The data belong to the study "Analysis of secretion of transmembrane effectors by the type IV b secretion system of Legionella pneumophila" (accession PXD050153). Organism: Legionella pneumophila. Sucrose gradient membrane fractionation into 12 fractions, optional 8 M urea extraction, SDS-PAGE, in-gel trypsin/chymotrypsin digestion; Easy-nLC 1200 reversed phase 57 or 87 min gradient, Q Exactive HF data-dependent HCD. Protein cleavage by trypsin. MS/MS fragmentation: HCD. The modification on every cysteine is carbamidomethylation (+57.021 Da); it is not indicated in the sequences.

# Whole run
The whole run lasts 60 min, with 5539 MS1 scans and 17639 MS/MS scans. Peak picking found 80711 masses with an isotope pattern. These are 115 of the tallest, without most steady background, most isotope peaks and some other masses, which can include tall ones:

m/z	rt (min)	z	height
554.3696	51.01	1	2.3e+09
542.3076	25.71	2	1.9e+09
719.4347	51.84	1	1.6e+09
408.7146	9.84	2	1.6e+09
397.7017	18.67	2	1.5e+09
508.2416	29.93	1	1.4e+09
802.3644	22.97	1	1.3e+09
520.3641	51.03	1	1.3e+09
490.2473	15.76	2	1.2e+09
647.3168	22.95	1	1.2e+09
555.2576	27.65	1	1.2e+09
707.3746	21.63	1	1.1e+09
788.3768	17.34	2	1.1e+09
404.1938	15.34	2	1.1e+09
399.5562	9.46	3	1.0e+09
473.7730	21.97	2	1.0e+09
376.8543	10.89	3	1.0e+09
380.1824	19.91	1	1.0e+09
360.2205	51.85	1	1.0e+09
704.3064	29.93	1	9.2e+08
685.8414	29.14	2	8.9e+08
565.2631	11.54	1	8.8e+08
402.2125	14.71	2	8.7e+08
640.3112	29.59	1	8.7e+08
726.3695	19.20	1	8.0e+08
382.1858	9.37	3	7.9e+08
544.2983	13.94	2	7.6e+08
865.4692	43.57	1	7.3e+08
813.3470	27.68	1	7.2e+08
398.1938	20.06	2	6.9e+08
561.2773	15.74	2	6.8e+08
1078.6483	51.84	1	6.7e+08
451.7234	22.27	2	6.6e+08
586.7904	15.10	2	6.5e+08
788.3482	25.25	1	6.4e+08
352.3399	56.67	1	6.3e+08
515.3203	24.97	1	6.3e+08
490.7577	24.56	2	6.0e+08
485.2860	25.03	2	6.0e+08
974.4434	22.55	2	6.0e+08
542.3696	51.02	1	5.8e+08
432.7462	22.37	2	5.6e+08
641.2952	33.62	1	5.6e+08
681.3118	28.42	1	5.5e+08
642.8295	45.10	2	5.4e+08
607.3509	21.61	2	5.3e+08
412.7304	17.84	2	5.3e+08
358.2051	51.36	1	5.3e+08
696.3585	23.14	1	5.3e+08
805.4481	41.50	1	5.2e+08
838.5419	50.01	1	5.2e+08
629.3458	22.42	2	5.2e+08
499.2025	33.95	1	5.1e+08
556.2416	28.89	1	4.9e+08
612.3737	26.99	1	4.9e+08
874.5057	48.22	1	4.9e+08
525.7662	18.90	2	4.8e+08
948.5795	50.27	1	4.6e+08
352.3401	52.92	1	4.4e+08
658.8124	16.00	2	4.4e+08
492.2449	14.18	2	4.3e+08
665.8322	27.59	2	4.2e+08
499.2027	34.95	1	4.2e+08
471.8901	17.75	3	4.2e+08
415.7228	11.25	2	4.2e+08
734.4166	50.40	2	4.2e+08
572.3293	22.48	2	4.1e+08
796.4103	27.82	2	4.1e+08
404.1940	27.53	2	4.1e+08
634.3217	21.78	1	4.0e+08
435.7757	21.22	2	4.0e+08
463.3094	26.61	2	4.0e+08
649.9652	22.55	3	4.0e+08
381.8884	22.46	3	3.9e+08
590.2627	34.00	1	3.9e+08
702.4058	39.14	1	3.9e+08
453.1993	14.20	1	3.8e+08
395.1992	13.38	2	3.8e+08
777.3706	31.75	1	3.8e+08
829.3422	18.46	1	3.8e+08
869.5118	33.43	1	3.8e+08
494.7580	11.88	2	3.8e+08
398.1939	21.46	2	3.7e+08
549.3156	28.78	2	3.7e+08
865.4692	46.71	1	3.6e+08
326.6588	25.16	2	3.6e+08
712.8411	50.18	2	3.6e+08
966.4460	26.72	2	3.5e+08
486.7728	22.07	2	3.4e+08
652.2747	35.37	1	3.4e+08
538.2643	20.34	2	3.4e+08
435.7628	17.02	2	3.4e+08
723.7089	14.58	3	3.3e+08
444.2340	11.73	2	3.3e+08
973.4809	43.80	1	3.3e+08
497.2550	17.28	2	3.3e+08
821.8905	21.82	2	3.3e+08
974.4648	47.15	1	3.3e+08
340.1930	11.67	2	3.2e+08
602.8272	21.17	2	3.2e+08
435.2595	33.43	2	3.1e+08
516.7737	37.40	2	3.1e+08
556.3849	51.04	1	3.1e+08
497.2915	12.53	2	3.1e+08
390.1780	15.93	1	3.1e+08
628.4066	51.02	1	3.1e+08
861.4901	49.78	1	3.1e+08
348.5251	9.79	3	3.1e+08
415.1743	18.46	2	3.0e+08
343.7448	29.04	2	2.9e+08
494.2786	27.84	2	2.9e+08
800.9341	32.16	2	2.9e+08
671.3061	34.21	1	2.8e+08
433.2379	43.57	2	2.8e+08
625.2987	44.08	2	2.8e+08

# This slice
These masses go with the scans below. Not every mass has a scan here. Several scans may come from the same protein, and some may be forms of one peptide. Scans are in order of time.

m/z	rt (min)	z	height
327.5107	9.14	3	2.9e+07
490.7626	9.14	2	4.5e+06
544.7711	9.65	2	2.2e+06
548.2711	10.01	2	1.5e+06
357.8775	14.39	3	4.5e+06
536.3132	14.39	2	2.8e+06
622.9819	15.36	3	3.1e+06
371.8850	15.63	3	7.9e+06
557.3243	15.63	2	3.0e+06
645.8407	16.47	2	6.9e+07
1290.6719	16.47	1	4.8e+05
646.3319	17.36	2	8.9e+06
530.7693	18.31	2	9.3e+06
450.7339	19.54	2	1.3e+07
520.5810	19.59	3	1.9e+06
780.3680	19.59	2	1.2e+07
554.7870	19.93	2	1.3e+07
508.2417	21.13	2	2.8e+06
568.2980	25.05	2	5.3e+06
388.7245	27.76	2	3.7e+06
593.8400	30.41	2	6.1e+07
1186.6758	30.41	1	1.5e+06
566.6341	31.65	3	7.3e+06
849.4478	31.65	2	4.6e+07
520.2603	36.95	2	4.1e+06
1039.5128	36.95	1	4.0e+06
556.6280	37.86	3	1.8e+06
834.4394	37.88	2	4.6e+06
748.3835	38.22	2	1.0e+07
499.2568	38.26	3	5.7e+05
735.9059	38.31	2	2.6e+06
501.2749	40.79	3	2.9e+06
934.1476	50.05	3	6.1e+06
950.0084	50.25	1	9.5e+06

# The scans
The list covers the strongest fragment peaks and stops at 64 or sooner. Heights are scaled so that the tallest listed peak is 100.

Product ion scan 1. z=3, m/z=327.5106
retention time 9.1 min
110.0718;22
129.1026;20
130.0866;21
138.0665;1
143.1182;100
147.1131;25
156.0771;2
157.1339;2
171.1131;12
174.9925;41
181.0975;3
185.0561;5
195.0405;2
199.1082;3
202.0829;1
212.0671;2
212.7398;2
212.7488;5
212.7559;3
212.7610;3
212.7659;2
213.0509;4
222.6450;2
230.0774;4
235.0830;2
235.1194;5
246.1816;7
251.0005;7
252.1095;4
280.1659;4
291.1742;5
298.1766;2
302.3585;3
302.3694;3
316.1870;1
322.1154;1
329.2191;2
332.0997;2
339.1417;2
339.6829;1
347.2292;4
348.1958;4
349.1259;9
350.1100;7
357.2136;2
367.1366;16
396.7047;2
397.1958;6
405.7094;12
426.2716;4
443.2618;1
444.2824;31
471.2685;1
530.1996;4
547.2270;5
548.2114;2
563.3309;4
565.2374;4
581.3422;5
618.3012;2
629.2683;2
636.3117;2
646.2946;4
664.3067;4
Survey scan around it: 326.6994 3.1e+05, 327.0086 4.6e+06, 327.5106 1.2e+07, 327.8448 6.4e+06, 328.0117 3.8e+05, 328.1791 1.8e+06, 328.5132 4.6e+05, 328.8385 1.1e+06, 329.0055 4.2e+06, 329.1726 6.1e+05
What it could be:
- GLDNHPTVK [firm, 99%]
Annotated peaks: 143.1182 is a(2), 444.2824 is y(4), 147.1131 is y(1), 110.0718 is imm H, 130.0866 is y(1)-NH3, 129.1026 is y(1)-H2O, 367.1366 is DNH internal, 171.1131 is b(2), 405.7094 is y(7)(2+), 246.1816 is y(2), 397.1958 is y(7)-NH3(2+), 291.1742 is y(5)(2+), 581.3422 is y(5), 235.1194 is HP internal, 252.1095 is NH internal, 426.2716 is y(4)-H2O, 280.1659 is PTV-H2O internal, 348.1958 is y(6)(2+), 230.0774 is DN internal, 563.3309 is y(5)-H2O, 347.2292 is y(3), 199.1082 is PT internal, 181.0975 is PT-H2O internal, 396.7047 is y(7)-H2O(2+), 329.2191 is y(3)-H2O, 298.1766 is PTV internal, 222.6450 is y(4)(2+), 339.6829 is y(6)-NH3(2+), 202.0829 is DN-CO internal

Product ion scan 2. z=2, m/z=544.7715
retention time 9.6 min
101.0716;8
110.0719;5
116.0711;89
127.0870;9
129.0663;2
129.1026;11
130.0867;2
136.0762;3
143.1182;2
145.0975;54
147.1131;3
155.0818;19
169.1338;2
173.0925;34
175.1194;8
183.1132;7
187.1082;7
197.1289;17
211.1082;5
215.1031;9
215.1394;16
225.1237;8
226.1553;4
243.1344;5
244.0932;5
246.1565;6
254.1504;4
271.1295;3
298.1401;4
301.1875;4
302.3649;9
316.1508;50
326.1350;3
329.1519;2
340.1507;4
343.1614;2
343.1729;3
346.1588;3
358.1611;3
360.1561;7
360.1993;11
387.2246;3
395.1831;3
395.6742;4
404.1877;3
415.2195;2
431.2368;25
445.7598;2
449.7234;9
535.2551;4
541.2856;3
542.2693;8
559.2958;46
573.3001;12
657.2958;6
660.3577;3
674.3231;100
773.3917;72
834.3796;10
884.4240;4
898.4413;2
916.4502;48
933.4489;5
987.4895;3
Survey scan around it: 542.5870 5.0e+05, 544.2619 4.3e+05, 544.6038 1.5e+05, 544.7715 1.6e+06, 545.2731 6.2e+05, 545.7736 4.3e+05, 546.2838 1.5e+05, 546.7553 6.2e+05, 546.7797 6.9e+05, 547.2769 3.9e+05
What it could be:
- TAE[+14.0157]VDQANAR [good, 90%]
Annotated peaks: 674.3231 is y(6), 773.3917 is y(7), 145.0975 is a(2), 316.1508 is b(3), 916.4502 is y(8), 559.2958 is y(5), 173.0925 is b(2), 431.2368 is y(4), 155.0818 is b(2)-H2O, 215.1394 is E[+14.0157]V-CO internal, 360.1993 is y(3), 449.7234 is y(8)-H2O(2+), 215.1031 is AE[+14.0157] internal, 101.0716 is imm Q, 542.2693 is y(5)-NH3, 175.1194 is y(1), 225.1237 is E[+14.0157]V-H2O internal, 187.1082 is AE[+14.0157]-CO internal, 246.1565 is y(2), 657.2958 is y(6)-NH3, 243.1344 is E[+14.0157]V internal, 244.0932 is DQ internal, 340.1507 is E[+14.0157]VD-H2O internal, 298.1401 is b(3)-H2O, 387.2246 is a(4), 987.4895 is y(9), 358.1611 is E[+14.0157]VD internal, 343.1729 is y(3)-NH3, 343.1614 is VDQ internal, 329.1519 is y(6)-NH3(2+), 415.2195 is b(4), 898.4413 is y(8)-H2O

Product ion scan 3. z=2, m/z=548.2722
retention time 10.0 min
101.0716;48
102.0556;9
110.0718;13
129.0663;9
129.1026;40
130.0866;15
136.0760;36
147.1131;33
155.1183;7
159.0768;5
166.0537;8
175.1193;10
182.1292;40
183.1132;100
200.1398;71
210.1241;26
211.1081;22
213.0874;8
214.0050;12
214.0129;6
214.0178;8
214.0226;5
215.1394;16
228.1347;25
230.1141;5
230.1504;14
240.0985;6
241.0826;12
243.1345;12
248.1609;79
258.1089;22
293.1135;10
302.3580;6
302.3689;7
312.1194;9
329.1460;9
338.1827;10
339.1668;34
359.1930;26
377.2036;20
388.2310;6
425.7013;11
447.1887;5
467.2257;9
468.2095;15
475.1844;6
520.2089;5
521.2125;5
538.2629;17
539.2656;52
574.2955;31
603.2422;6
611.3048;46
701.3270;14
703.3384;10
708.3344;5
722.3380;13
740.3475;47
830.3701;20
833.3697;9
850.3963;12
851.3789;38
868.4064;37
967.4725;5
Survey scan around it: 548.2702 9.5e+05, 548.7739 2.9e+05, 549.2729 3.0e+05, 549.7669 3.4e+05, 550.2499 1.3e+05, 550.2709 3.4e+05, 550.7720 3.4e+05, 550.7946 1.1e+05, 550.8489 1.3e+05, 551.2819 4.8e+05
What it could be:
- QVQEAYETK [firm, 99%]
Annotated peaks: 248.1609 is y(2), 200.1398 is a(2), 539.2656 is p-H2O(2+), 101.0716 is a(1), 740.3475 is y(6), 611.3048 is y(5), 129.1026 is y(1)-H2O, 851.3789 is y(7)-NH3, 868.4064 is y(7), 136.0760 is imm Y, 339.1668 is b(3)-NH3, 147.1131 is y(1), 210.1241 is b(2)-H2O, 359.1930 is y(3)-H2O, 228.1347 is b(2), 258.1089 is QE internal, 211.1081 is b(2)-NH3, 377.2036 is y(3), 830.3701 is b(7)-H2O, 538.2629 is b(5)-H2O, 468.2095 is b(4)-NH3, 130.0866 is y(1)-NH3, 230.1504 is y(2)-H2O, 701.3270 is b(6)-H2O, 722.3380 is y(6)-H2O, 850.3963 is y(7)-H2O, 425.7013 is y(7)-H2O(2+), 293.1135 is YE internal, 338.1827 is b(3)-H2O, 329.1460 is QEA internal, 467.2257 is b(4)-H2O, 102.0556 is imm E, 240.0985 is QE-H2O internal, 967.4725 is y(8), 230.1141 is QE-CO internal

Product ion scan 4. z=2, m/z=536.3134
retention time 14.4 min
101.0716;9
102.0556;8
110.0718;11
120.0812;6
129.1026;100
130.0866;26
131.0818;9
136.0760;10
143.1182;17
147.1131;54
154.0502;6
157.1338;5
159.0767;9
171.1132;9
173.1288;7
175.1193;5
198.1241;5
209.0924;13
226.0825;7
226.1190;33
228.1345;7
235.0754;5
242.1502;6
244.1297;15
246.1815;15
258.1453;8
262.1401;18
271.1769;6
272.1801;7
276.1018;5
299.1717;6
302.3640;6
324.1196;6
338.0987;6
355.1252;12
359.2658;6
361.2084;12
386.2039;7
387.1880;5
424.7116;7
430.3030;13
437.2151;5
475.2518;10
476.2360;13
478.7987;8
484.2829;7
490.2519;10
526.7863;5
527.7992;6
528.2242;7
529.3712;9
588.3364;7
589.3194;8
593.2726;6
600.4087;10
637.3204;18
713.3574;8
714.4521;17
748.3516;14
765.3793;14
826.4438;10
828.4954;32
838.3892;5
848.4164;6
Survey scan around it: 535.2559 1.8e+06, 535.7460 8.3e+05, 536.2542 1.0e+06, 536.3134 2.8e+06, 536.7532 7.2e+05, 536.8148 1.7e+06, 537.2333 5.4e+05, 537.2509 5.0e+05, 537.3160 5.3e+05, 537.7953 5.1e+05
What it could be:
- DKNNAVALVK [firm, 99%]
Annotated peaks: 129.1026 is y(1)-H2O, 147.1131 is y(1), 226.1190 is b(2)-H2O, 828.4954 is y(8), 130.0866 is y(1)-NH3, 714.4521 is y(7), 246.1815 is y(2), 244.1297 is b(2), 430.3030 is y(4), 600.4087 is y(6), 826.4438 is b(8), 529.3712 is y(5), 713.3574 is b(7), 478.7987 is y(9)(2+), 527.7992 is p-NH3(2+), 359.2658 is y(3), 242.1502 is AVA internal

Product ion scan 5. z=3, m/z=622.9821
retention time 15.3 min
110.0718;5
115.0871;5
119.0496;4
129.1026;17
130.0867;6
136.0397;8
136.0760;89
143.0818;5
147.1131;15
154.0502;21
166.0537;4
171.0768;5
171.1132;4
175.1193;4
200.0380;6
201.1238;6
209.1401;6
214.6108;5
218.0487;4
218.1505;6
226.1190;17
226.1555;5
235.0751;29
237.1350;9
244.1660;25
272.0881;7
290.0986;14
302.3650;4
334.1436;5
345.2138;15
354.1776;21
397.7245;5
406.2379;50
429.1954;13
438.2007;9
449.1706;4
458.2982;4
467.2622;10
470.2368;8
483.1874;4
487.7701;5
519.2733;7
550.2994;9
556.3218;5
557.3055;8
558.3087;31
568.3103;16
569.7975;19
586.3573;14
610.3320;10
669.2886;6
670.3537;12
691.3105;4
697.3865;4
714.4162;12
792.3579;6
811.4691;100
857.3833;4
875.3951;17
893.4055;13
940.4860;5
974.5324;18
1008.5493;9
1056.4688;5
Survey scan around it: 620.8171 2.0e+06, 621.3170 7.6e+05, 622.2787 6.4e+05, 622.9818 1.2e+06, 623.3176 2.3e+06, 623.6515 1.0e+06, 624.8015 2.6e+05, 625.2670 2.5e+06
What it could be:
- SM[+15.9949]VDKNTTYPQQITPK [firm, 99%]
Annotated peaks: 811.4691 is y(7), 136.0760 is imm Y, 406.2379 is y(7)(2+), 235.0751 is b(2), 244.1660 is y(2), 354.1776 is PQQ internal, 974.5324 is y(8), 226.1190 is PQ internal, 129.1026 is y(1)-H2O, 875.3951 is b(8)-H2O, 568.3103 is PQQIT internal, 147.1131 is y(1), 345.2138 is y(3), 586.3573 is y(5), 893.4055 is b(8), 714.4162 is y(6), 467.2622 is PQQI internal, 438.2007 is b(8)-H2O(2+), 130.0867 is y(1)-NH3, 792.3579 is b(7), 487.7701 is y(8)(2+), 1056.4688 is b(9), 397.7245 is y(7)-NH3(2+), 334.1436 is b(3), 226.1555 is y(2)-H2O, 171.0768 is b(2)-CH4SO, 449.1706 is b(4), 691.3105 is b(6), 458.2982 is y(4), 697.3865 is y(6)-NH3

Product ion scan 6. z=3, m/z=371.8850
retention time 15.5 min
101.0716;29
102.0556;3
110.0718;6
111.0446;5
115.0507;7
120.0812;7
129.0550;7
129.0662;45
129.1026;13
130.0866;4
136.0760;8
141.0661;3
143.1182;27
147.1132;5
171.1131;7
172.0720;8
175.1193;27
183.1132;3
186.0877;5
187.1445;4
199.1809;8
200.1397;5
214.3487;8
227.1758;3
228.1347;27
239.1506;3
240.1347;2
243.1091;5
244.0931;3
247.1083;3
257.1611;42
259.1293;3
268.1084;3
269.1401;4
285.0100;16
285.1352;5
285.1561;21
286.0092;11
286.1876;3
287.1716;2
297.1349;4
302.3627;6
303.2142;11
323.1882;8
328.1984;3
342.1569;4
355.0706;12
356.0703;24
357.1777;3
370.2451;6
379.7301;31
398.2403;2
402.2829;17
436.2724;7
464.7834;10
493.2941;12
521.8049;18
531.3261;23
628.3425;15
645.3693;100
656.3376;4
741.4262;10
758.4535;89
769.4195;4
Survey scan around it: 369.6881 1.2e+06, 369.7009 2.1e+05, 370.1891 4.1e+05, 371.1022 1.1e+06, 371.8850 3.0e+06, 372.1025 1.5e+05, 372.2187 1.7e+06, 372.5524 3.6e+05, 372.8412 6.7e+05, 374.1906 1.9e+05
What it could be:
- AGGGIINEVKR [firm, 99%]
Annotated peaks: 645.3693 is y(5), 758.4535 is y(6), 129.0662 is b(2), 257.1611 is y(4)-H2O(2+), 379.7301 is y(6)(2+), 101.0716 is a(2), 175.1193 is y(1), 143.1182 is GI-CO internal, 228.1347 is IN internal, 531.3261 is y(4), 285.1561 is GGGI internal, 521.8049 is y(10)(2+), 402.2829 is y(3), 628.3425 is y(5)-NH3, 493.2941 is y(9)(2+), 303.2142 is y(2), 741.4262 is y(6)-NH3, 464.7834 is y(8)(2+), 323.1882 is y(5)(2+), 172.0720 is GGG internal, 199.1809 is II-CO internal, 115.0507 is GG internal, 436.2724 is y(7)(2+), 171.1131 is GI internal, 200.1397 is IN-CO internal, 186.0877 is b(3), 243.1091 is b(4), 357.1777 is INE internal, 227.1758 is II internal, 102.0556 is imm E, 244.0931 is NE internal, 286.1876 is y(2)-NH3, 398.2403 is GIIN internal

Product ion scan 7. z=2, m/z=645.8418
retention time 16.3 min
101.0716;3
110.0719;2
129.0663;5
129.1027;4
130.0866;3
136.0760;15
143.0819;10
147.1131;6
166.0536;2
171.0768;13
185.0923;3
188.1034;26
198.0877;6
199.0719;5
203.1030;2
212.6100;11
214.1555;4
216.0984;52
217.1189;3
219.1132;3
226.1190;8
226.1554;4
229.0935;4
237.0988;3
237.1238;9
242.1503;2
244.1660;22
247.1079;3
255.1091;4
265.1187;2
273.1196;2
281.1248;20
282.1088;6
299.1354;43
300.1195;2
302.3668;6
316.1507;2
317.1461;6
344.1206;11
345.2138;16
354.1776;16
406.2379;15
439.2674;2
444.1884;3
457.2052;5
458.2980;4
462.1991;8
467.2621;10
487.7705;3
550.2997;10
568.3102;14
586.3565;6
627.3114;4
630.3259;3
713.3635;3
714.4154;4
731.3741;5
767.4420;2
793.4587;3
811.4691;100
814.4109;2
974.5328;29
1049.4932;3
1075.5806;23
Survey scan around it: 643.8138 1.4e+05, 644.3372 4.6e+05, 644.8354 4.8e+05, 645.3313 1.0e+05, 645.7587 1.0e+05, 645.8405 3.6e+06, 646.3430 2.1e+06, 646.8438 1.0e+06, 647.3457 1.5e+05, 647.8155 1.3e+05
Relative to scan 5, this peptide measures about 576.26 Da lighter. Recurring here: scan 5's y(3), y(4), y(5), y(6), y(7), y(7)(2+), y(8) and y(8)(2+). Moved by the same mass: scan 5's b(7) to 216.0984 (b(2) here), b(8) to 317.1461 (b(3) here).
What it could be:
- NTTYPQQITPK [firm, 99%]
Annotated peaks: 811.4691 is y(7), 216.0984 is b(2), 299.1354 is b(3)-H2O, 974.5328 is y(8), 188.1034 is a(2), 1075.5806 is y(9), 244.1660 is y(2), 354.1776 is PQQ internal, 345.2138 is y(3), 406.2379 is y(7)(2+), 136.0760 is imm Y, 568.3102 is PQQIT internal, 467.2621 is PQQI internal, 237.1238 is TY-CO internal, 462.1991 is b(4)-H2O, 226.1190 is PQ internal, 198.0877 is b(2)-H2O, 147.1131 is y(1), 317.1461 is b(3), 586.3565 is y(5), 199.0719 is b(2)-NH3, 458.2980 is y(4), 129.1027 is y(1)-H2O, 214.1555 is QI-CO internal, 714.4154 is y(6), 226.1554 is y(2)-H2O, 487.7705 is y(8)(2+), 247.1079 is TY-H2O internal, 101.0716 is imm Q, 185.0923 is TT-H2O internal, 793.4587 is y(7)-H2O, 130.0866 is y(1)-NH3, 300.1195 is b(3)-NH3, 265.1187 is TY internal, 242.1503 is QI internal, 203.1030 is TT internal

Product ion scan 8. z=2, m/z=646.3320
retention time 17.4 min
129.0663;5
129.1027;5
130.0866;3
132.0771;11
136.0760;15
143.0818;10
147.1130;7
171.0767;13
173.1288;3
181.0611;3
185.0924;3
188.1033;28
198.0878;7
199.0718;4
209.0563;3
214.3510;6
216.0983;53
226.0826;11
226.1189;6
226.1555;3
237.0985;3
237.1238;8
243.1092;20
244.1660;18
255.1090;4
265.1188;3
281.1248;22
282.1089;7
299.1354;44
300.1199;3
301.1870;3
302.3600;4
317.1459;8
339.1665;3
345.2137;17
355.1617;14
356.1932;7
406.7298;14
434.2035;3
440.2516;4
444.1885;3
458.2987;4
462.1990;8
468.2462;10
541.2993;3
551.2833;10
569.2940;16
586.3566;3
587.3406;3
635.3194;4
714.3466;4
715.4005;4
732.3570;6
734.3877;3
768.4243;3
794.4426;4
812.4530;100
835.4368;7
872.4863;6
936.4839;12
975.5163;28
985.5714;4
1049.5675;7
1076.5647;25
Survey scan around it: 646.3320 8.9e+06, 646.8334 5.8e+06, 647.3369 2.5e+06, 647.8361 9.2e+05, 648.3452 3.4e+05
Against scan 7, this peptide measures about 0.98 Da heavier. Shared peaks include that scan's b(2), b(3), y(1), y(2), y(3), y(4) and y(5). Shifted by that mass, divided by the ion's charge: that scan's y(6) to 715.4005, y(7) to 812.4530, y(7)(2+) to 406.7298, y(8) to 975.5163, y(9) to 1076.5647.
What it could be:
- NTTYPQ[+0.9840]QITPK [tentative, 55%]
- NTTYPQQ[+0.9840]ITPK [tentative, 45%]
Too few site-determining ions to place the modification firmly.
Annotated peaks (first sequence): 812.4530 is y(7), 216.0983 is b(2), 299.1354 is b(3)-H2O, 975.5163 is y(8), 188.1033 is a(2), 1076.5647 is y(9), 244.1660 is y(2), 345.2137 is y(3), 569.2940 is PQ[+0.9840]QIT internal, 136.0760 is imm Y, 406.7298 is y(7)(2+), 355.1617 is PQ[+0.9840]Q internal, 468.2462 is PQ[+0.9840]QI internal, 237.1238 is TY-CO internal, 317.1459 is b(3), 462.1990 is b(4)-H2O, 198.0878 is b(2)-H2O, 147.1130 is y(1), 129.1027 is y(1)-H2O, 794.4426 is y(7)-H2O, 199.0718 is b(2)-NH3, 440.2516 is QITP internal, 458.2987 is y(4), 715.4005 is y(6), 226.1555 is y(2)-H2O, 300.1199 is b(3)-NH3, 130.0866 is y(1)-NH3, 586.3566 is y(5), 265.1188 is TY internal

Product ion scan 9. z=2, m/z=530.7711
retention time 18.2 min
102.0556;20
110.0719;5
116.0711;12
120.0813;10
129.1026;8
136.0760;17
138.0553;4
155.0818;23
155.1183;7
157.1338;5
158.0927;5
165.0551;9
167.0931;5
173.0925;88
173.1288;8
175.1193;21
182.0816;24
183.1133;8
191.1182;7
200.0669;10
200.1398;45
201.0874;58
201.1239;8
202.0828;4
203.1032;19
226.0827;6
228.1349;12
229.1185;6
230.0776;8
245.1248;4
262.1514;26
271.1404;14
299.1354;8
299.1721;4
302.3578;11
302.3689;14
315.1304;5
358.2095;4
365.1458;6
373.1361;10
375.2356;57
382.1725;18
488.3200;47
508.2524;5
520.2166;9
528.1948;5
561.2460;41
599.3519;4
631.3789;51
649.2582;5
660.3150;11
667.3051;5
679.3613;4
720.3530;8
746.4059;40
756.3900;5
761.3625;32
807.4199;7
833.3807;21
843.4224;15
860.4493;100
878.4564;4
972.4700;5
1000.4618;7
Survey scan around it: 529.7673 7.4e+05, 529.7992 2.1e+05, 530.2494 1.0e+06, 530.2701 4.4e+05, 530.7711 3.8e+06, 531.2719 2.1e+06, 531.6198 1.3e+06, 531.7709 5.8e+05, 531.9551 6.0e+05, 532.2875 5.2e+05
What it could be:
- AENDE[+14.0157]ILSR [good, 90%]
Annotated peaks: 860.4493 is y(7), 173.0925 is a(2), 201.0874 is b(2), 375.2356 is y(3), 631.3789 is y(5), 488.3200 is y(4), 746.4059 is y(6), 262.1514 is y(2), 175.1193 is y(1), 102.0556 is imm E, 843.4224 is y(7)-NH3, 373.1361 is NDE[+14.0157] internal, 173.1288 is LS-CO internal, 183.1133 is LS-H2O internal, 230.0776 is ND internal, 201.1239 is LS internal, 972.4700 is y(8)-NH3, 315.1304 is b(3), 158.0927 is y(1)-NH3, 202.0828 is ND-CO internal, 358.2095 is y(3)-NH3, 245.1248 is y(2)-NH3

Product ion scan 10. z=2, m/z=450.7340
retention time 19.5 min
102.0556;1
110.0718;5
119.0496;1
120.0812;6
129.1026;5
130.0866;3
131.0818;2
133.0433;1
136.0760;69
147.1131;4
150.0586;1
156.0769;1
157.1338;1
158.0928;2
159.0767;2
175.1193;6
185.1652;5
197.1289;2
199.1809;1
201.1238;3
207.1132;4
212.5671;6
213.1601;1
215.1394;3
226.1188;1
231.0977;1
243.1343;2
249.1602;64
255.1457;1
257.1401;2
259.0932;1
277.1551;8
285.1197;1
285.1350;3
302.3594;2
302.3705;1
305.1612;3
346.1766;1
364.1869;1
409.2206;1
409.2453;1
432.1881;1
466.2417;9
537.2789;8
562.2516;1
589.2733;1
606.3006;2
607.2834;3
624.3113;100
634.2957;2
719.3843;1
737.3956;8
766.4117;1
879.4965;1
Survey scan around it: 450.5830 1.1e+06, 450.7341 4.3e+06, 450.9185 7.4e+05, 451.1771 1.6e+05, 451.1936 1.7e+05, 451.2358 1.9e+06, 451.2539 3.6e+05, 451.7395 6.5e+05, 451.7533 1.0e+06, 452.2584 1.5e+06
What it could be:
- YISAGSFR [firm, 99%]
Annotated peaks: 624.3113 is y(6), 136.0760 is imm Y, 249.1602 is a(2), 466.2417 is y(4), 277.1551 is b(2), 537.2789 is y(5), 737.3956 is y(7), 175.1193 is y(1), 120.0812 is imm F, 305.1612 is y(2)-NH3, 201.1238 is IS internal, 607.2834 is y(6)-NH3, 606.3006 is y(6)-H2O, 159.0767 is SA internal, 158.0928 is y(1)-NH3, 131.0818 is SA-CO internal, 364.1869 is b(3), 409.2206 is y(3), 346.1766 is b(3)-H2O, 719.3843 is y(7)-H2O

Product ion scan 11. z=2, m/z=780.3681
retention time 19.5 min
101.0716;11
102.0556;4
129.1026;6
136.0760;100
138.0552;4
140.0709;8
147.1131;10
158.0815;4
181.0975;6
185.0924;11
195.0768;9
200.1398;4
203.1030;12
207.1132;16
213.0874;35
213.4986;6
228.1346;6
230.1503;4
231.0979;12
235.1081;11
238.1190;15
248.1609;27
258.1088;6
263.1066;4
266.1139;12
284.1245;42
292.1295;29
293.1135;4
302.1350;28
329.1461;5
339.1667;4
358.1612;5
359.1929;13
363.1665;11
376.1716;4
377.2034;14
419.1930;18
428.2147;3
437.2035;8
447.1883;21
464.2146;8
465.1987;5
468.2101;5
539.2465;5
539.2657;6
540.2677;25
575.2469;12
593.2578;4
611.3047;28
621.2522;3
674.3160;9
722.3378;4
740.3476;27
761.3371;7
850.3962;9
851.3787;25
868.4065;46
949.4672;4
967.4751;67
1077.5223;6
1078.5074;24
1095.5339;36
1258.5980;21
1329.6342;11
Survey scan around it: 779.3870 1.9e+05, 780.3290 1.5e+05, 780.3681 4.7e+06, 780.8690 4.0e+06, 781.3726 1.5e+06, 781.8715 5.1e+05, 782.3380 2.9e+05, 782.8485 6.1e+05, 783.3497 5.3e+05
Compared with scan 3, this peptide measures about 464.19 Da heavier. The peaks in common include that scan's y(1), y(2), y(3), y(5), y(6), y(7) and y(8).
What it could be:
- ETAYQVQEAYETK [firm, 99%]
Annotated peaks: 136.0760 is imm Y, 967.4751 is y(8), 868.4065 is y(7), 284.1245 is b(3)-H2O, 1095.5339 is y(9), 213.0874 is b(2)-H2O, 292.1295 is YQ internal, 302.1350 is b(3), 611.3047 is y(5), 740.3476 is y(6), 248.1609 is y(2), 851.3787 is y(7)-NH3, 540.2677 is y(4), 1078.5074 is y(9)-NH3, 447.1883 is b(4)-H2O, 1258.5980 is y(10), 207.1132 is AY-CO internal, 377.2034 is y(3), 359.1929 is y(3)-H2O, 203.1030 is a(2), 575.2469 is b(5)-H2O, 231.0979 is b(2), 101.0716 is imm Q, 235.1081 is AY internal, 1329.6342 is y(11), 363.1665 is AYQ internal, 147.1131 is y(1), 674.3160 is b(6)-H2O, 850.3962 is y(7)-H2O, 437.2035 is a(4), 464.2146 is TAYQ internal, 258.1088 is QE internal, 228.1346 is QV internal, 1077.5223 is y(9)-H2O, 539.2657 is y(9)-H2O(2+), 129.1026 is y(1)-H2O, 329.1461 is QEA internal, 465.1987 is b(4), 593.2578 is b(5), 230.1503 is y(2)-H2O, 293.1135 is YE internal, 200.1398 is QV-CO internal, 722.3378 is y(6)-H2O, 102.0556 is a(1), 949.4672 is y(8)-H2O, 428.2147 is VQEA internal

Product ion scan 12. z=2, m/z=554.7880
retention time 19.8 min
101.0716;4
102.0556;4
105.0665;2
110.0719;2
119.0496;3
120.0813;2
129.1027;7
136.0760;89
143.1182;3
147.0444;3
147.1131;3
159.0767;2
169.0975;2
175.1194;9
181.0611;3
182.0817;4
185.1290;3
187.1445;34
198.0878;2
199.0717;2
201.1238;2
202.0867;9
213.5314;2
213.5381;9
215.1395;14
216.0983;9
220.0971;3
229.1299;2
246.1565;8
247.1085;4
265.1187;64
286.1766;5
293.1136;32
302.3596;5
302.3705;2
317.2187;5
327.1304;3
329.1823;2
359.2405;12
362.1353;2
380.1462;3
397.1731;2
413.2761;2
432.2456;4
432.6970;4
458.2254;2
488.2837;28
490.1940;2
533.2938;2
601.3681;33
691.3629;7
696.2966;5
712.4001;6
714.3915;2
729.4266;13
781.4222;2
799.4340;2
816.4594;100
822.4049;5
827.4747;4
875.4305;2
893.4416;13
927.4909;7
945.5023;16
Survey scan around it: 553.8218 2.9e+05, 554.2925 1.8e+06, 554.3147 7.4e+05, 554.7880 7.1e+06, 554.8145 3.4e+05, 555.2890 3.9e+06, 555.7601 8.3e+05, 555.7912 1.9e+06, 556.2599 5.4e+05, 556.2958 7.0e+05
What it could be:
- YESQIELAR [firm, 99%]
Annotated peaks: 816.4594 is y(7), 136.0760 is imm Y, 265.1187 is a(2), 601.3681 is y(5), 293.1136 is b(2), 488.2837 is y(4), 945.5023 is y(8), 729.4266 is y(6), 359.2405 is y(3), 175.1194 is y(1), 216.0983 is SQ internal, 246.1565 is y(2), 927.4909 is y(8)-H2O, 712.4001 is y(6)-NH3, 101.0716 is imm Q, 102.0556 is imm E, 185.1290 is LA internal, 380.1462 is b(3), 799.4340 is y(7)-NH3, 458.2254 is ESQI internal, 229.1299 is y(2)-NH3, 329.1823 is SQI internal, 362.1353 is b(3)-H2O, 198.0878 is SQ-H2O internal, 490.1940 is b(4)-H2O

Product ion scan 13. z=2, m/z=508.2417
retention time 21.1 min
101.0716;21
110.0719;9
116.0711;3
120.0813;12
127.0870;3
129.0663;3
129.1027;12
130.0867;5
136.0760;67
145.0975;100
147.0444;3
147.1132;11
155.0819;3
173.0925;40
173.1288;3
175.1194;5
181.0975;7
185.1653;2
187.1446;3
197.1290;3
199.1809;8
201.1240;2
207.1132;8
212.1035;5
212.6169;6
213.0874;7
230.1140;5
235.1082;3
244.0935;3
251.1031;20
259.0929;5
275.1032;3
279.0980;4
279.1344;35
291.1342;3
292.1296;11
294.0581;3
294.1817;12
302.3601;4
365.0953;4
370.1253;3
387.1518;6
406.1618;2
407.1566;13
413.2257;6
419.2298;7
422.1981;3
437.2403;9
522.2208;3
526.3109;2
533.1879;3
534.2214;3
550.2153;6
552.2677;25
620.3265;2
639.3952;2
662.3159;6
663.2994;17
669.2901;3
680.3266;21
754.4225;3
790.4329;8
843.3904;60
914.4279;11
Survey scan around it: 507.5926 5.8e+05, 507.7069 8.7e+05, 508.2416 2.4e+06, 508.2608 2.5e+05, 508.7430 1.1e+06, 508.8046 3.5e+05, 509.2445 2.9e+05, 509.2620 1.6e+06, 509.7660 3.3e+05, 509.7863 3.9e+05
What it could be:
- TAYQDE[+14.0157]FK [good, 90%]
Annotated peaks: 145.0975 is a(2), 136.0760 is imm Y, 843.3904 is y(6), 173.0925 is b(2), 552.2677 is y(4), 101.0716 is imm Q, 680.3266 is y(5), 663.2994 is y(5)-NH3, 407.1566 is YQD internal, 294.1817 is y(2), 120.0813 is imm F, 129.1027 is y(1)-H2O, 147.1132 is y(1), 914.4279 is y(7), 292.1296 is YQ internal, 437.2403 is y(3), 207.1132 is AY-CO internal, 419.2298 is y(3)-H2O, 387.1518 is QDE[+14.0157] internal, 550.2153 is YQDE[+14.0157] internal, 662.3159 is y(5)-H2O, 130.0867 is y(1)-NH3, 259.0929 is DE[+14.0157] internal, 244.0935 is QD internal, 534.2214 is QDE[+14.0157]F internal, 235.1082 is AY internal, 422.1981 is y(6)(2+), 155.0819 is b(2)-H2O, 291.1342 is E[+14.0157]F internal, 406.1618 is DE[+14.0157]F internal

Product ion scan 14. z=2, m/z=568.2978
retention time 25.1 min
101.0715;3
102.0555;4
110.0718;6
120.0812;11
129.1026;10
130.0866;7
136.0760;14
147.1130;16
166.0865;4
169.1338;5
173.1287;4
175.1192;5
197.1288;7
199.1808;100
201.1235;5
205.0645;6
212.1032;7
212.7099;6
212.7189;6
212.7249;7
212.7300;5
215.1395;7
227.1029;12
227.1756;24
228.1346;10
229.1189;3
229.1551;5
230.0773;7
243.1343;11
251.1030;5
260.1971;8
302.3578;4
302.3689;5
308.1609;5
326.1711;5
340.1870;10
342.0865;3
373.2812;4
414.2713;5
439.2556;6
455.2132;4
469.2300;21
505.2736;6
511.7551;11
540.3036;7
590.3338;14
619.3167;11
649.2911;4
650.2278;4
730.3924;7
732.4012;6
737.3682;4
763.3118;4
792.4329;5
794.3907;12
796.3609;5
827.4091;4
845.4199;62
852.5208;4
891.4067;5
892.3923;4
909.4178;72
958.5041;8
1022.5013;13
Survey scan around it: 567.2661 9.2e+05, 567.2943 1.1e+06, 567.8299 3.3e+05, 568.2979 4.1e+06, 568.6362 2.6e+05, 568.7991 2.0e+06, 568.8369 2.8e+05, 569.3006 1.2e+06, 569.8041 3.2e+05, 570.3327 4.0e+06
What it could be:
- ILN[+0.9840]GM[+15.9949]GCLLK [firm, 99%]
Annotated peaks: 199.1808 is a(2), 909.4178 is y(8), 845.4199 is y(8)-CH4SO, 227.1756 is b(2), 147.1130 is y(1), 590.3338 is y(5), 1022.5013 is y(9), 794.3907 is y(7), 511.7551 is y(9)(2+), 129.1026 is y(1)-H2O, 260.1971 is y(2), 958.5041 is y(9)-CH4SO, 130.0866 is y(1)-NH3, 730.3924 is y(7)-CH4SO, 205.0645 is GM[+15.9949] internal, 201.1235 is LN[+0.9840]-CO internal, 455.2132 is y(8)(2+), 763.3118 is b(7), 892.3923 is y(8)-NH3, 373.2812 is y(3), 737.3682 is y(6), 229.1189 is LN[+0.9840] internal

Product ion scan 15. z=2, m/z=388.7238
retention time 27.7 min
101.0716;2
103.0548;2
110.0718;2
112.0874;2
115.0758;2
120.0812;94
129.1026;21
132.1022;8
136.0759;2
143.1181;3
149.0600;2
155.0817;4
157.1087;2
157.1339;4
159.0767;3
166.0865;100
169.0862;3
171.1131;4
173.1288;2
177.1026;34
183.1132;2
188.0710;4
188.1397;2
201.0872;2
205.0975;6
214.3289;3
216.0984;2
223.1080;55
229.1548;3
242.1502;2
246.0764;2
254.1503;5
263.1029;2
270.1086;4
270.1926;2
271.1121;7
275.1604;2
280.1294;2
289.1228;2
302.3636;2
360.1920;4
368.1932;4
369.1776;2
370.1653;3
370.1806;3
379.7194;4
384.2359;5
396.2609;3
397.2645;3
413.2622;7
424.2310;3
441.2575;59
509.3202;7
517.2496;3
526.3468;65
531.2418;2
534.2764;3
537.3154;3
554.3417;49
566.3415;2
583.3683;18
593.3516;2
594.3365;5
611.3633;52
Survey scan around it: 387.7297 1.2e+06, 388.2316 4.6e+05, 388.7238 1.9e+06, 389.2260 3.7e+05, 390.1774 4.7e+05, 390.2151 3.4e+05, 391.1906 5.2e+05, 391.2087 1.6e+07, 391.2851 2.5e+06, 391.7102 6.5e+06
What it could be:
- RLNGLGF [good, 95%]
Annotated peaks: 166.0865 is y(1), 120.0812 is imm F, 526.3468 is a(5), 441.2575 is b(4), 223.1080 is y(2), 611.3633 is b(6), 554.3417 is b(5), 583.3683 is a(6), 413.2622 is a(4), 205.0975 is y(2)-H2O, 384.2359 is b(3), 594.3365 is b(6)-NH3, 379.7194 is p-H2O(2+), 171.1131 is GL internal, 424.2310 is b(4)-NH3, 537.3154 is b(5)-NH3, 143.1181 is GL-CO internal, 270.1926 is b(2), 593.3516 is b(6)-H2O, 112.0874 is imm R-NH3

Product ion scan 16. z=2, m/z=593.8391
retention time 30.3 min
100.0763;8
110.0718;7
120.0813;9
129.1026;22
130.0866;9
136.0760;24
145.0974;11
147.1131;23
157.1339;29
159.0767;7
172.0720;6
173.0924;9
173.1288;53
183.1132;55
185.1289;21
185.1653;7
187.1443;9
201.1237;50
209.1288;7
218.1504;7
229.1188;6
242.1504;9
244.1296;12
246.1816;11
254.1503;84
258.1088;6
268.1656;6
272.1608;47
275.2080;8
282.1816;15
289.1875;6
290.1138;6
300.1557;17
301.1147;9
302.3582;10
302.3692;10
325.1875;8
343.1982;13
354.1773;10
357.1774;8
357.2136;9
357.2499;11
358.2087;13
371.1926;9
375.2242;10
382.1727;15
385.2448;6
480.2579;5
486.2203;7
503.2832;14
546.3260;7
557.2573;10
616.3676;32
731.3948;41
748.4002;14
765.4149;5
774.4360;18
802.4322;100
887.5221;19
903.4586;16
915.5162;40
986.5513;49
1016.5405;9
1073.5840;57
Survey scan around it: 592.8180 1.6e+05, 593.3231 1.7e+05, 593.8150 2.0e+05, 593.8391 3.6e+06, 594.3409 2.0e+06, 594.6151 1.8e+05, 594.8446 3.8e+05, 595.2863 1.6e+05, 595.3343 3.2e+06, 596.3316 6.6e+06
What it could be:
- ISALADLQEVK [firm, 99%]
Annotated peaks: 802.4322 is y(7), 254.1503 is b(3)-H2O, 1073.5840 is y(10), 183.1132 is b(2)-H2O, 173.1288 is a(2), 201.1237 is b(2), 986.5513 is y(9), 272.1608 is b(3), 731.3948 is y(6), 915.5162 is y(8), 616.3676 is y(5), 157.1339 is AL-CO internal, 147.1131 is y(1), 129.1026 is y(1)-H2O, 185.1289 is AL internal, 300.1557 is LAD internal, 503.2832 is y(4), 343.1982 is SALA internal, 357.2499 is a(4), 246.1816 is y(2), 375.2242 is y(3), 130.0866 is y(1)-NH3, 242.1504 is LQ internal, 357.2136 is y(3)-H2O, 371.1926 is LQE internal, 357.1774 is DLQ internal, 159.0767 is SA internal, 486.2203 is DLQE internal, 258.1088 is QE internal, 385.2448 is b(4), 229.1188 is DL internal

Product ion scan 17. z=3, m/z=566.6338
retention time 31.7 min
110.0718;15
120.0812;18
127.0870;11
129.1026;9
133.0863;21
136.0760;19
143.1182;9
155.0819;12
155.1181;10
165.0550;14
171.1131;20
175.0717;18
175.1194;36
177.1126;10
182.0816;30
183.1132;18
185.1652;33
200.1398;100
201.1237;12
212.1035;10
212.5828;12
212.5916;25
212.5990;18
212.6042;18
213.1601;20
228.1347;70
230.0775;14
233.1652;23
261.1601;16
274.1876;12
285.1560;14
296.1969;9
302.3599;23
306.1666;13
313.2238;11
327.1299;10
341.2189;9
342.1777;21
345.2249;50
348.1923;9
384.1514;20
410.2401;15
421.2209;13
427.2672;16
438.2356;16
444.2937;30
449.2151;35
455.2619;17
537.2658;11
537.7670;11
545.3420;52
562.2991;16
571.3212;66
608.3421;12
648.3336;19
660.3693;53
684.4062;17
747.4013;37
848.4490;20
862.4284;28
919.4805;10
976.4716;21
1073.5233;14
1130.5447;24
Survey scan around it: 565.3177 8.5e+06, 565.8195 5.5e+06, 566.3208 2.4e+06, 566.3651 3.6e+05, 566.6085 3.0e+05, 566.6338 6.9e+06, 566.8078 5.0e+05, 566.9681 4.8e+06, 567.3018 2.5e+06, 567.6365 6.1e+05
What it could be:
- NLGGLIGPNDSDTVAVR [firm, 99%]
Annotated peaks: 200.1398 is a(2), 228.1347 is b(2), 660.3693 is y(6), 545.3420 is y(5), 345.2249 is y(3), 747.4013 is y(7), 175.1194 is y(1), 444.2937 is y(4), 862.4284 is y(8), 1130.5447 is y(11), 976.4716 is y(9), 342.1777 is b(4), 384.1514 is GPND internal, 171.1131 is LG internal, 183.1132 is TV-H2O internal, 455.2619 is b(5), 438.2356 is b(5)-NH3, 427.2672 is y(4)-NH3, 230.0775 is ND internal, 285.1560 is b(3), 1073.5233 is y(10), 155.0819 is GP internal, 608.3421 is b(7)-NH3, 274.1876 is y(2), 201.1237 is TV internal, 537.7670 is y(10)(2+) M+1, 537.2658 is y(10)(2+), 127.0870 is GP-CO internal, 212.1035 is PN internal, 327.1299 is PND internal, 341.2189 is LGGL internal, 143.1182 is LG-CO internal

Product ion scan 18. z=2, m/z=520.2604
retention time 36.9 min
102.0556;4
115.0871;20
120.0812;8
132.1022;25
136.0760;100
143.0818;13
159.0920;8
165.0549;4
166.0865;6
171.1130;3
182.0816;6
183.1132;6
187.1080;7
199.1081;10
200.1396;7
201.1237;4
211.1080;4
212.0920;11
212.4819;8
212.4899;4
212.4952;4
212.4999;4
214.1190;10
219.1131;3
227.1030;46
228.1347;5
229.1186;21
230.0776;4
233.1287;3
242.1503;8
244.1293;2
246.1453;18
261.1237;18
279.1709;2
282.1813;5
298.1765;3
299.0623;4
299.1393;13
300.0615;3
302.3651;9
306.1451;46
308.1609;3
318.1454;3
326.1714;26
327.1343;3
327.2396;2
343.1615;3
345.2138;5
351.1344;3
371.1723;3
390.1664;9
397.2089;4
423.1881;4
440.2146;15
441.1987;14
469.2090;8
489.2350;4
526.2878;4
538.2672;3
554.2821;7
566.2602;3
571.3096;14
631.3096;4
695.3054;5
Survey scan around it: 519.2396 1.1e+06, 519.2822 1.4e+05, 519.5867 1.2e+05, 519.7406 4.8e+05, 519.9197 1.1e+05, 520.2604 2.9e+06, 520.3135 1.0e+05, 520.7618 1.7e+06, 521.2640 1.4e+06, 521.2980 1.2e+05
What it could be:
- AAYYPEVNL [firm, 99%]
Annotated peaks: 136.0760 is imm Y, 227.1030 is PE internal, 306.1451 is b(3), 326.1714 is PEV internal, 132.1022 is y(1), 229.1186 is y(2)-NH3, 115.0871 is a(2), 261.1237 is YP internal, 246.1453 is y(2), 440.2146 is PEVN internal, 571.3096 is y(5), 143.0818 is b(2), 299.1393 is YY-CO internal, 214.1190 is VN internal, 199.1081 is PE-CO internal, 390.1664 is YPE internal, 469.2090 is b(4), 554.2821 is y(5)-NH3, 345.2138 is y(3), 228.1347 is y(2)-H2O, 695.3054 is b(6), 489.2350 is YPEV internal, 102.0556 is imm E, 327.1343 is YY internal, 343.1615 is EVN internal, 566.2602 is b(5), 233.1287 is YP-CO internal, 308.1609 is PEV-H2O internal, 538.2672 is a(5)

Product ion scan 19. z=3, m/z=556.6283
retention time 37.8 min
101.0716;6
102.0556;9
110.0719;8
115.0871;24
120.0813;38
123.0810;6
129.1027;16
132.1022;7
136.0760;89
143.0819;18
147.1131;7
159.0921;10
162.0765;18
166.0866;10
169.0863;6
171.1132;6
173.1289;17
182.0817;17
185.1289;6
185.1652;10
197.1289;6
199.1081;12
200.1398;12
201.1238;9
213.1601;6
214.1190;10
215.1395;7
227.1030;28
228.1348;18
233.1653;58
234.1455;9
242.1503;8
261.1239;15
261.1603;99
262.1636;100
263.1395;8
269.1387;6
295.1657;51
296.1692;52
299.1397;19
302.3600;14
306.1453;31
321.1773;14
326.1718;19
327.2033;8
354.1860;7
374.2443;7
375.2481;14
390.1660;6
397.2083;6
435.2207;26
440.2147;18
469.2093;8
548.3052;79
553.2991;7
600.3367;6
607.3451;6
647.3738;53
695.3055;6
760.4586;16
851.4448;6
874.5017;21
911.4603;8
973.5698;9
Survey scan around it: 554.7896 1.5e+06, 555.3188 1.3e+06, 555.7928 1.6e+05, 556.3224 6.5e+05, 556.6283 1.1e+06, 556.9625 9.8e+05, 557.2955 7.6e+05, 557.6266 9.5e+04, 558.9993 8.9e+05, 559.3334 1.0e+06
Against scan 18, this peptide measures about 628.36 Da heavier. Recurring here: that scan's b(2), b(3), b(4) and b(6). Shifted by that mass: scan 18's y(1) to 760.4586 (y(7) here), y(2) to 874.5017 (y(8) here), y(3) to 973.5698 (y(9) here).
What it could be:
- AAYYPEVNLVLNSSK [firm, 99%]
Annotated peaks: 136.0760 is imm Y, 548.3052 is y(5), 647.3738 is y(6), 306.1453 is b(3), 435.2207 is y(4), 115.0871 is a(2), 874.5017 is y(8), 326.1718 is PEV internal, 143.0819 is b(2), 440.2147 is PEVN internal, 760.4586 is y(7), 129.1027 is y(1)-H2O, 321.1773 is y(3), 102.0556 is imm E, 973.5698 is y(9), 234.1455 is y(2), 469.2093 is b(4), 327.2033 is VNL internal, 147.1131 is y(1), 553.2991 is PEVNL internal, 600.3367 is y(11)(2+), 390.1660 is YPE internal, 695.3055 is b(6)

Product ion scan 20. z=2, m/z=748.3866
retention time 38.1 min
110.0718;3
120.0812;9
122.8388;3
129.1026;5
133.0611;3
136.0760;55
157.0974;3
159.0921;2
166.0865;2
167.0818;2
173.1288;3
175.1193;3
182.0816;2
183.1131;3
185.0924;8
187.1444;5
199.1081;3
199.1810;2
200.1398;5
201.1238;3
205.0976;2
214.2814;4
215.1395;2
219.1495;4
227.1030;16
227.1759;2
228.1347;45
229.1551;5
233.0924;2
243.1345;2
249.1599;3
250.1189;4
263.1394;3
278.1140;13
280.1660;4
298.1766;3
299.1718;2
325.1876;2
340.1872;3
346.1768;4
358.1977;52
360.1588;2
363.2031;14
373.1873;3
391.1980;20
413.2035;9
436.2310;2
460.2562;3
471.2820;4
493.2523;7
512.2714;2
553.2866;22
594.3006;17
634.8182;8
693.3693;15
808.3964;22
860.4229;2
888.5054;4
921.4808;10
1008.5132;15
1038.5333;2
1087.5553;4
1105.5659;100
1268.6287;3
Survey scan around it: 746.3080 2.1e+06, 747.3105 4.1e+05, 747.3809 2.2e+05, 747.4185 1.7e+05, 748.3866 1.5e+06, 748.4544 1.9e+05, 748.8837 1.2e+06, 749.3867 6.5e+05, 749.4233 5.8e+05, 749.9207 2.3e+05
What it could be:
- GGLYPSIDVTGGFGR [firm, 99%]
Annotated peaks: 1105.5659 is y(11), 136.0760 is imm Y, 228.1347 is b(3), 808.3964 is y(8), 553.2866 is y(11)(2+), 391.1980 is b(4), 594.3006 is y(6), 693.3693 is y(7), 1008.5132 is y(10), 363.2031 is a(4), 921.4808 is y(9), 120.0812 is imm F, 413.2035 is PSID internal, 634.8182 is y(12)(2+), 185.0924 is PS internal, 493.2523 is y(5), 200.1398 is a(3), 280.1660 is PSI-H2O internal, 1087.5553 is y(11)-H2O, 157.0974 is PS-CO internal, 373.1873 is b(4)-H2O, 1268.6287 is y(12), 183.1131 is SI-H2O internal, 175.1193 is y(1), 201.1238 is SI internal, 298.1766 is PSI internal, 173.1288 is SI-CO internal, 512.2714 is PSIDV internal, 205.0976 is GF internal, 167.0818 is PS-H2O internal, 436.2310 is y(4)

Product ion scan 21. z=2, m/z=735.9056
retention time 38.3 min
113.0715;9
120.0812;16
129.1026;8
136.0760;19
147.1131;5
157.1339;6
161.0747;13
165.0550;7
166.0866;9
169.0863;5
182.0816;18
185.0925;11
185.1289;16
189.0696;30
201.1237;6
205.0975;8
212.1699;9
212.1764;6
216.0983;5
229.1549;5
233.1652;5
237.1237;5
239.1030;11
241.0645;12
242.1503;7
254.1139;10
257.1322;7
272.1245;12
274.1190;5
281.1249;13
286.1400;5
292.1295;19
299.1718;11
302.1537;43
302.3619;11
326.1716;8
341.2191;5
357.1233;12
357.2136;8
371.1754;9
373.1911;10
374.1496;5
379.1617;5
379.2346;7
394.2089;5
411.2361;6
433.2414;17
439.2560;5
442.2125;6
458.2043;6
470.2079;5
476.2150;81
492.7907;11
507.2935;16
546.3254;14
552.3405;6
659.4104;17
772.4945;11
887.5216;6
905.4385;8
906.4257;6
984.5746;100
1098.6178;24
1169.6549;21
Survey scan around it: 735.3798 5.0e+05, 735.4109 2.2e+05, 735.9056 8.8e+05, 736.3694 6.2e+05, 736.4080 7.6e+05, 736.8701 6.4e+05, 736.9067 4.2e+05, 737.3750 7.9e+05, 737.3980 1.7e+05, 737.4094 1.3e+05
What it could be:
- GMIANPDILLNTAK [firm, 99%]
Annotated peaks: 984.5746 is y(9), 302.1537 is b(3), 189.0696 is b(2), 1098.6178 is y(10), 1169.6549 is y(11), 433.2414 is y(4), 659.4104 is y(6), 185.1289 is IA internal, 546.3254 is y(5), 161.0747 is a(2), 299.1718 is IAN internal, 772.4945 is y(7), 492.7907 is y(9)(2+), 373.1911 is b(4), 129.1026 is y(1)-H2O, 326.1716 is PDI internal, 157.1339 is IA-CO internal, 552.3405 is PDILL internal, 887.5216 is y(8), 201.1237 is y(2)-NH3, 439.2560 is PDIL internal, 470.2079 is b(5)-NH3, 216.0983 is NT internal, 147.1131 is y(1), 341.2191 is LLN internal

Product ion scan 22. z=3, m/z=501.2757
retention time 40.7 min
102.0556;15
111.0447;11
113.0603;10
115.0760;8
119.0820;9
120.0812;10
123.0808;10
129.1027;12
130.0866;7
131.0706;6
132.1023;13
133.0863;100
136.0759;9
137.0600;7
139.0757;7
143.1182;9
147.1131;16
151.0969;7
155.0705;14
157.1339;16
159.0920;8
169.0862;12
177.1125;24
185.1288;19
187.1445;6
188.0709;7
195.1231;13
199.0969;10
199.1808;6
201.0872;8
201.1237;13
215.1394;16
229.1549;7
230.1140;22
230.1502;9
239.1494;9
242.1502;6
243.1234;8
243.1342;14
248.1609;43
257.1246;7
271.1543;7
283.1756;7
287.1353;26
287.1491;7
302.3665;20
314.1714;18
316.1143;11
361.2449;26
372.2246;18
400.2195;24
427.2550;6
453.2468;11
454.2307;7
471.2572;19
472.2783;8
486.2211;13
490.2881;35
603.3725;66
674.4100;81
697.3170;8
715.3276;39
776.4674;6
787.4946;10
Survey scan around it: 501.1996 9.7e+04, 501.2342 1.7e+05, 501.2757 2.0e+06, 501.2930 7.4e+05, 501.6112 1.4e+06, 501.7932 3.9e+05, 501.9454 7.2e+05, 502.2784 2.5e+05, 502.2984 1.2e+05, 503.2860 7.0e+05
What it could be:
- TQGIAEDLALEITK [firm, 99%]
Annotated peaks: 674.4100 is y(6), 603.3725 is y(5), 248.1609 is y(2), 715.3276 is b(7), 490.2881 is y(4), 361.2449 is y(3), 287.1353 is b(3), 400.2195 is b(4), 230.1140 is b(2), 185.1288 is IA internal, 471.2572 is b(5), 314.1714 is IAE internal, 372.2246 is a(4), 157.1339 is IA-CO internal, 215.1394 is IT internal, 147.1131 is y(1), 102.0556 is imm E, 243.1342 is LE internal, 129.1027 is y(1)-H2O, 316.1143 is AED internal, 453.2468 is b(5)-H2O, 787.4946 is y(7), 230.1502 is y(2)-H2O, 201.0872 is AE internal, 697.3170 is b(7)-H2O, 472.2783 is y(4)-H2O, 130.0866 is y(1)-NH3, 454.2307 is b(5)-NH3, 427.2550 is LALE internal, 242.1502 is GIA internal, 187.1445 is IT-CO internal

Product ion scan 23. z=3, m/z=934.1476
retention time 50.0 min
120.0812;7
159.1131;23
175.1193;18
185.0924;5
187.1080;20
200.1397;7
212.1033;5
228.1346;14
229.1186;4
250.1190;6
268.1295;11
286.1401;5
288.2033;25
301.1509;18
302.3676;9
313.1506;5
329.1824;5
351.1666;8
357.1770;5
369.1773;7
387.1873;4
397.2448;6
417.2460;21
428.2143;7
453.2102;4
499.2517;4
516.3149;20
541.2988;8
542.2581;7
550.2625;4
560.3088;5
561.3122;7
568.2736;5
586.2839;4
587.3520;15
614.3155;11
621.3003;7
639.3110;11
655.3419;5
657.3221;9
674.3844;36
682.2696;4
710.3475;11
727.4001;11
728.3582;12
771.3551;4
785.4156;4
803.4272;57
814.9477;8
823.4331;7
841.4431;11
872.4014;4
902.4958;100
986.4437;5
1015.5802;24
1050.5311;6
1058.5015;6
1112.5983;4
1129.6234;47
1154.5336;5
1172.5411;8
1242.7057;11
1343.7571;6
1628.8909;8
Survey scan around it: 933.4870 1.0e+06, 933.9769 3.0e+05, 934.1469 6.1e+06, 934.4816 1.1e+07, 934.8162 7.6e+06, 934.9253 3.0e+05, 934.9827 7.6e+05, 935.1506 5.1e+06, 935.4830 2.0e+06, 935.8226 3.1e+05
What it could be:
- SVNPTSAAIDDTPSTTLNIVESAVELR [firm, 99%]
Annotated peaks: 902.4958 is y(8), 803.4272 is y(7), 1129.6234 is y(10), 674.3844 is y(6), 288.2033 is y(2), 1015.5802 is y(9), 159.1131 is a(2), 417.2460 is y(3), 187.1080 is b(2), 516.3149 is y(4), 301.1509 is b(3), 175.1193 is y(1), 587.3520 is y(5), 228.1346 is LN internal, 728.3582 is b(8), 1242.7057 is y(11), 614.3155 is PSTTLN internal, 710.3475 is b(8)-H2O, 639.3110 is b(7)-H2O, 268.1295 is PTS-H2O internal, 841.4431 is b(9), 657.3221 is b(7), 541.2988 is PTSAAI internal, 814.9477 is y(15)(2+), 1172.5411 is b(12), 1628.8909 is y(15), 200.1397 is LN-CO internal, 428.2143 is PTSAA internal, 823.4331 is b(9)-H2O, 1343.7571 is y(12), 286.1401 is PTS internal, 1154.5336 is b(12)-H2O, 185.0924 is PS internal, 313.1506 is NPT internal, 357.1770 is PTSA internal, 212.1033 is NP internal, 568.2736 is b(6)-H2O, 329.1824 is y(6)-NH3(2+), 387.1873 is TPST internal, 499.2517 is b(5), 229.1186 is ID internal, 586.2839 is b(6), 1112.5983 is y(10)-NH3, 785.4156 is y(7)-H2O

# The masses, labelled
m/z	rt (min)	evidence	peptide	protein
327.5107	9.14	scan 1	GLDNHPTVK	tolC
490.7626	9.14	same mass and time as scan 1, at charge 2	GLDNHPTVK	tolC
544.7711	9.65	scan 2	TAE[+14.0157]VDQANAR	tolC
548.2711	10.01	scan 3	QVQEAYETK	tolC
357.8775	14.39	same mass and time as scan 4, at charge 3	DKNNAVALVK	tolC
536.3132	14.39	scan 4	DKNNAVALVK	tolC
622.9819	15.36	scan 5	SM[+15.9949]VDKNTTYPQQITPK	tolC
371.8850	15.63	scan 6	AGGGIINEVKR	tolC
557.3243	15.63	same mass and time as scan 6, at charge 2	AGGGIINEVKR	tolC
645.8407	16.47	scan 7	NTTYPQQITPK	tolC
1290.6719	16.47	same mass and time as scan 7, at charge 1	NTTYPQQITPK	tolC
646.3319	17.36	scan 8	NTTYPQ[+0.9840]QITPK (site uncertain)	tolC
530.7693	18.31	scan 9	AENDE[+14.0157]ILSR	tolC
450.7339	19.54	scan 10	YISAGSFR	tolC
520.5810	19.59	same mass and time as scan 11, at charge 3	ETAYQVQEAYETK	tolC
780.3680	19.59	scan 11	ETAYQVQEAYETK	tolC
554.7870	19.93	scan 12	YESQIELAR	tolC
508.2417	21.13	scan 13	TAYQDE[+14.0157]FK	tolC
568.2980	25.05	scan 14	ILN[+0.9840]GM[+15.9949]GCLLK	tolC
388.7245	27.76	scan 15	RLNGLGF	tolC
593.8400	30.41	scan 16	ISALADLQEVK	tolC
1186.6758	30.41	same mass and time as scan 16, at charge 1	ISALADLQEVK	tolC
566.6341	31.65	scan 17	NLGGLIGPNDSDTVAVR	tolC
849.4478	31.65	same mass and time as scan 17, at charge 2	NLGGLIGPNDSDTVAVR	tolC
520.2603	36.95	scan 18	AAYYPEVNL	tolC
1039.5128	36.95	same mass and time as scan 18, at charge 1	AAYYPEVNL	tolC
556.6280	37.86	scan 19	AAYYPEVNLVLNSSK	tolC
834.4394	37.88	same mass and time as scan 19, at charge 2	AAYYPEVNLVLNSSK	tolC
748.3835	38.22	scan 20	GGLYPSIDVTGGFGR	tolC
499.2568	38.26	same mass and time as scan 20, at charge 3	GGLYPSIDVTGGFGR	tolC
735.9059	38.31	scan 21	GMIANPDILLNTAK	tolC
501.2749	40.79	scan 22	TQGIAEDLALEITK	tolC
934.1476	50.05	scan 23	SVNPTSAAIDDTPSTTLNIVESAVELR	tolC
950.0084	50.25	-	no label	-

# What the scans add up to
- Scans 1, 2, 3, 4, 5, 6, 7, 8, 9, 10, 11, 12, 13, 14, 15, 16, 17, 18, 19, 20, 21, 22 and 23: 22 peptides of Agglutination protein (tolC, Q5ZXA5). These scans cover residues 28-41, 54-68, 71-97, 102-112, 124-137, 177-186, 195-205, 241-249, 267-281, 284-300, 317-329, 369-376, 393-410, 413-422, 481-496 and 499-523 of its 574 residues.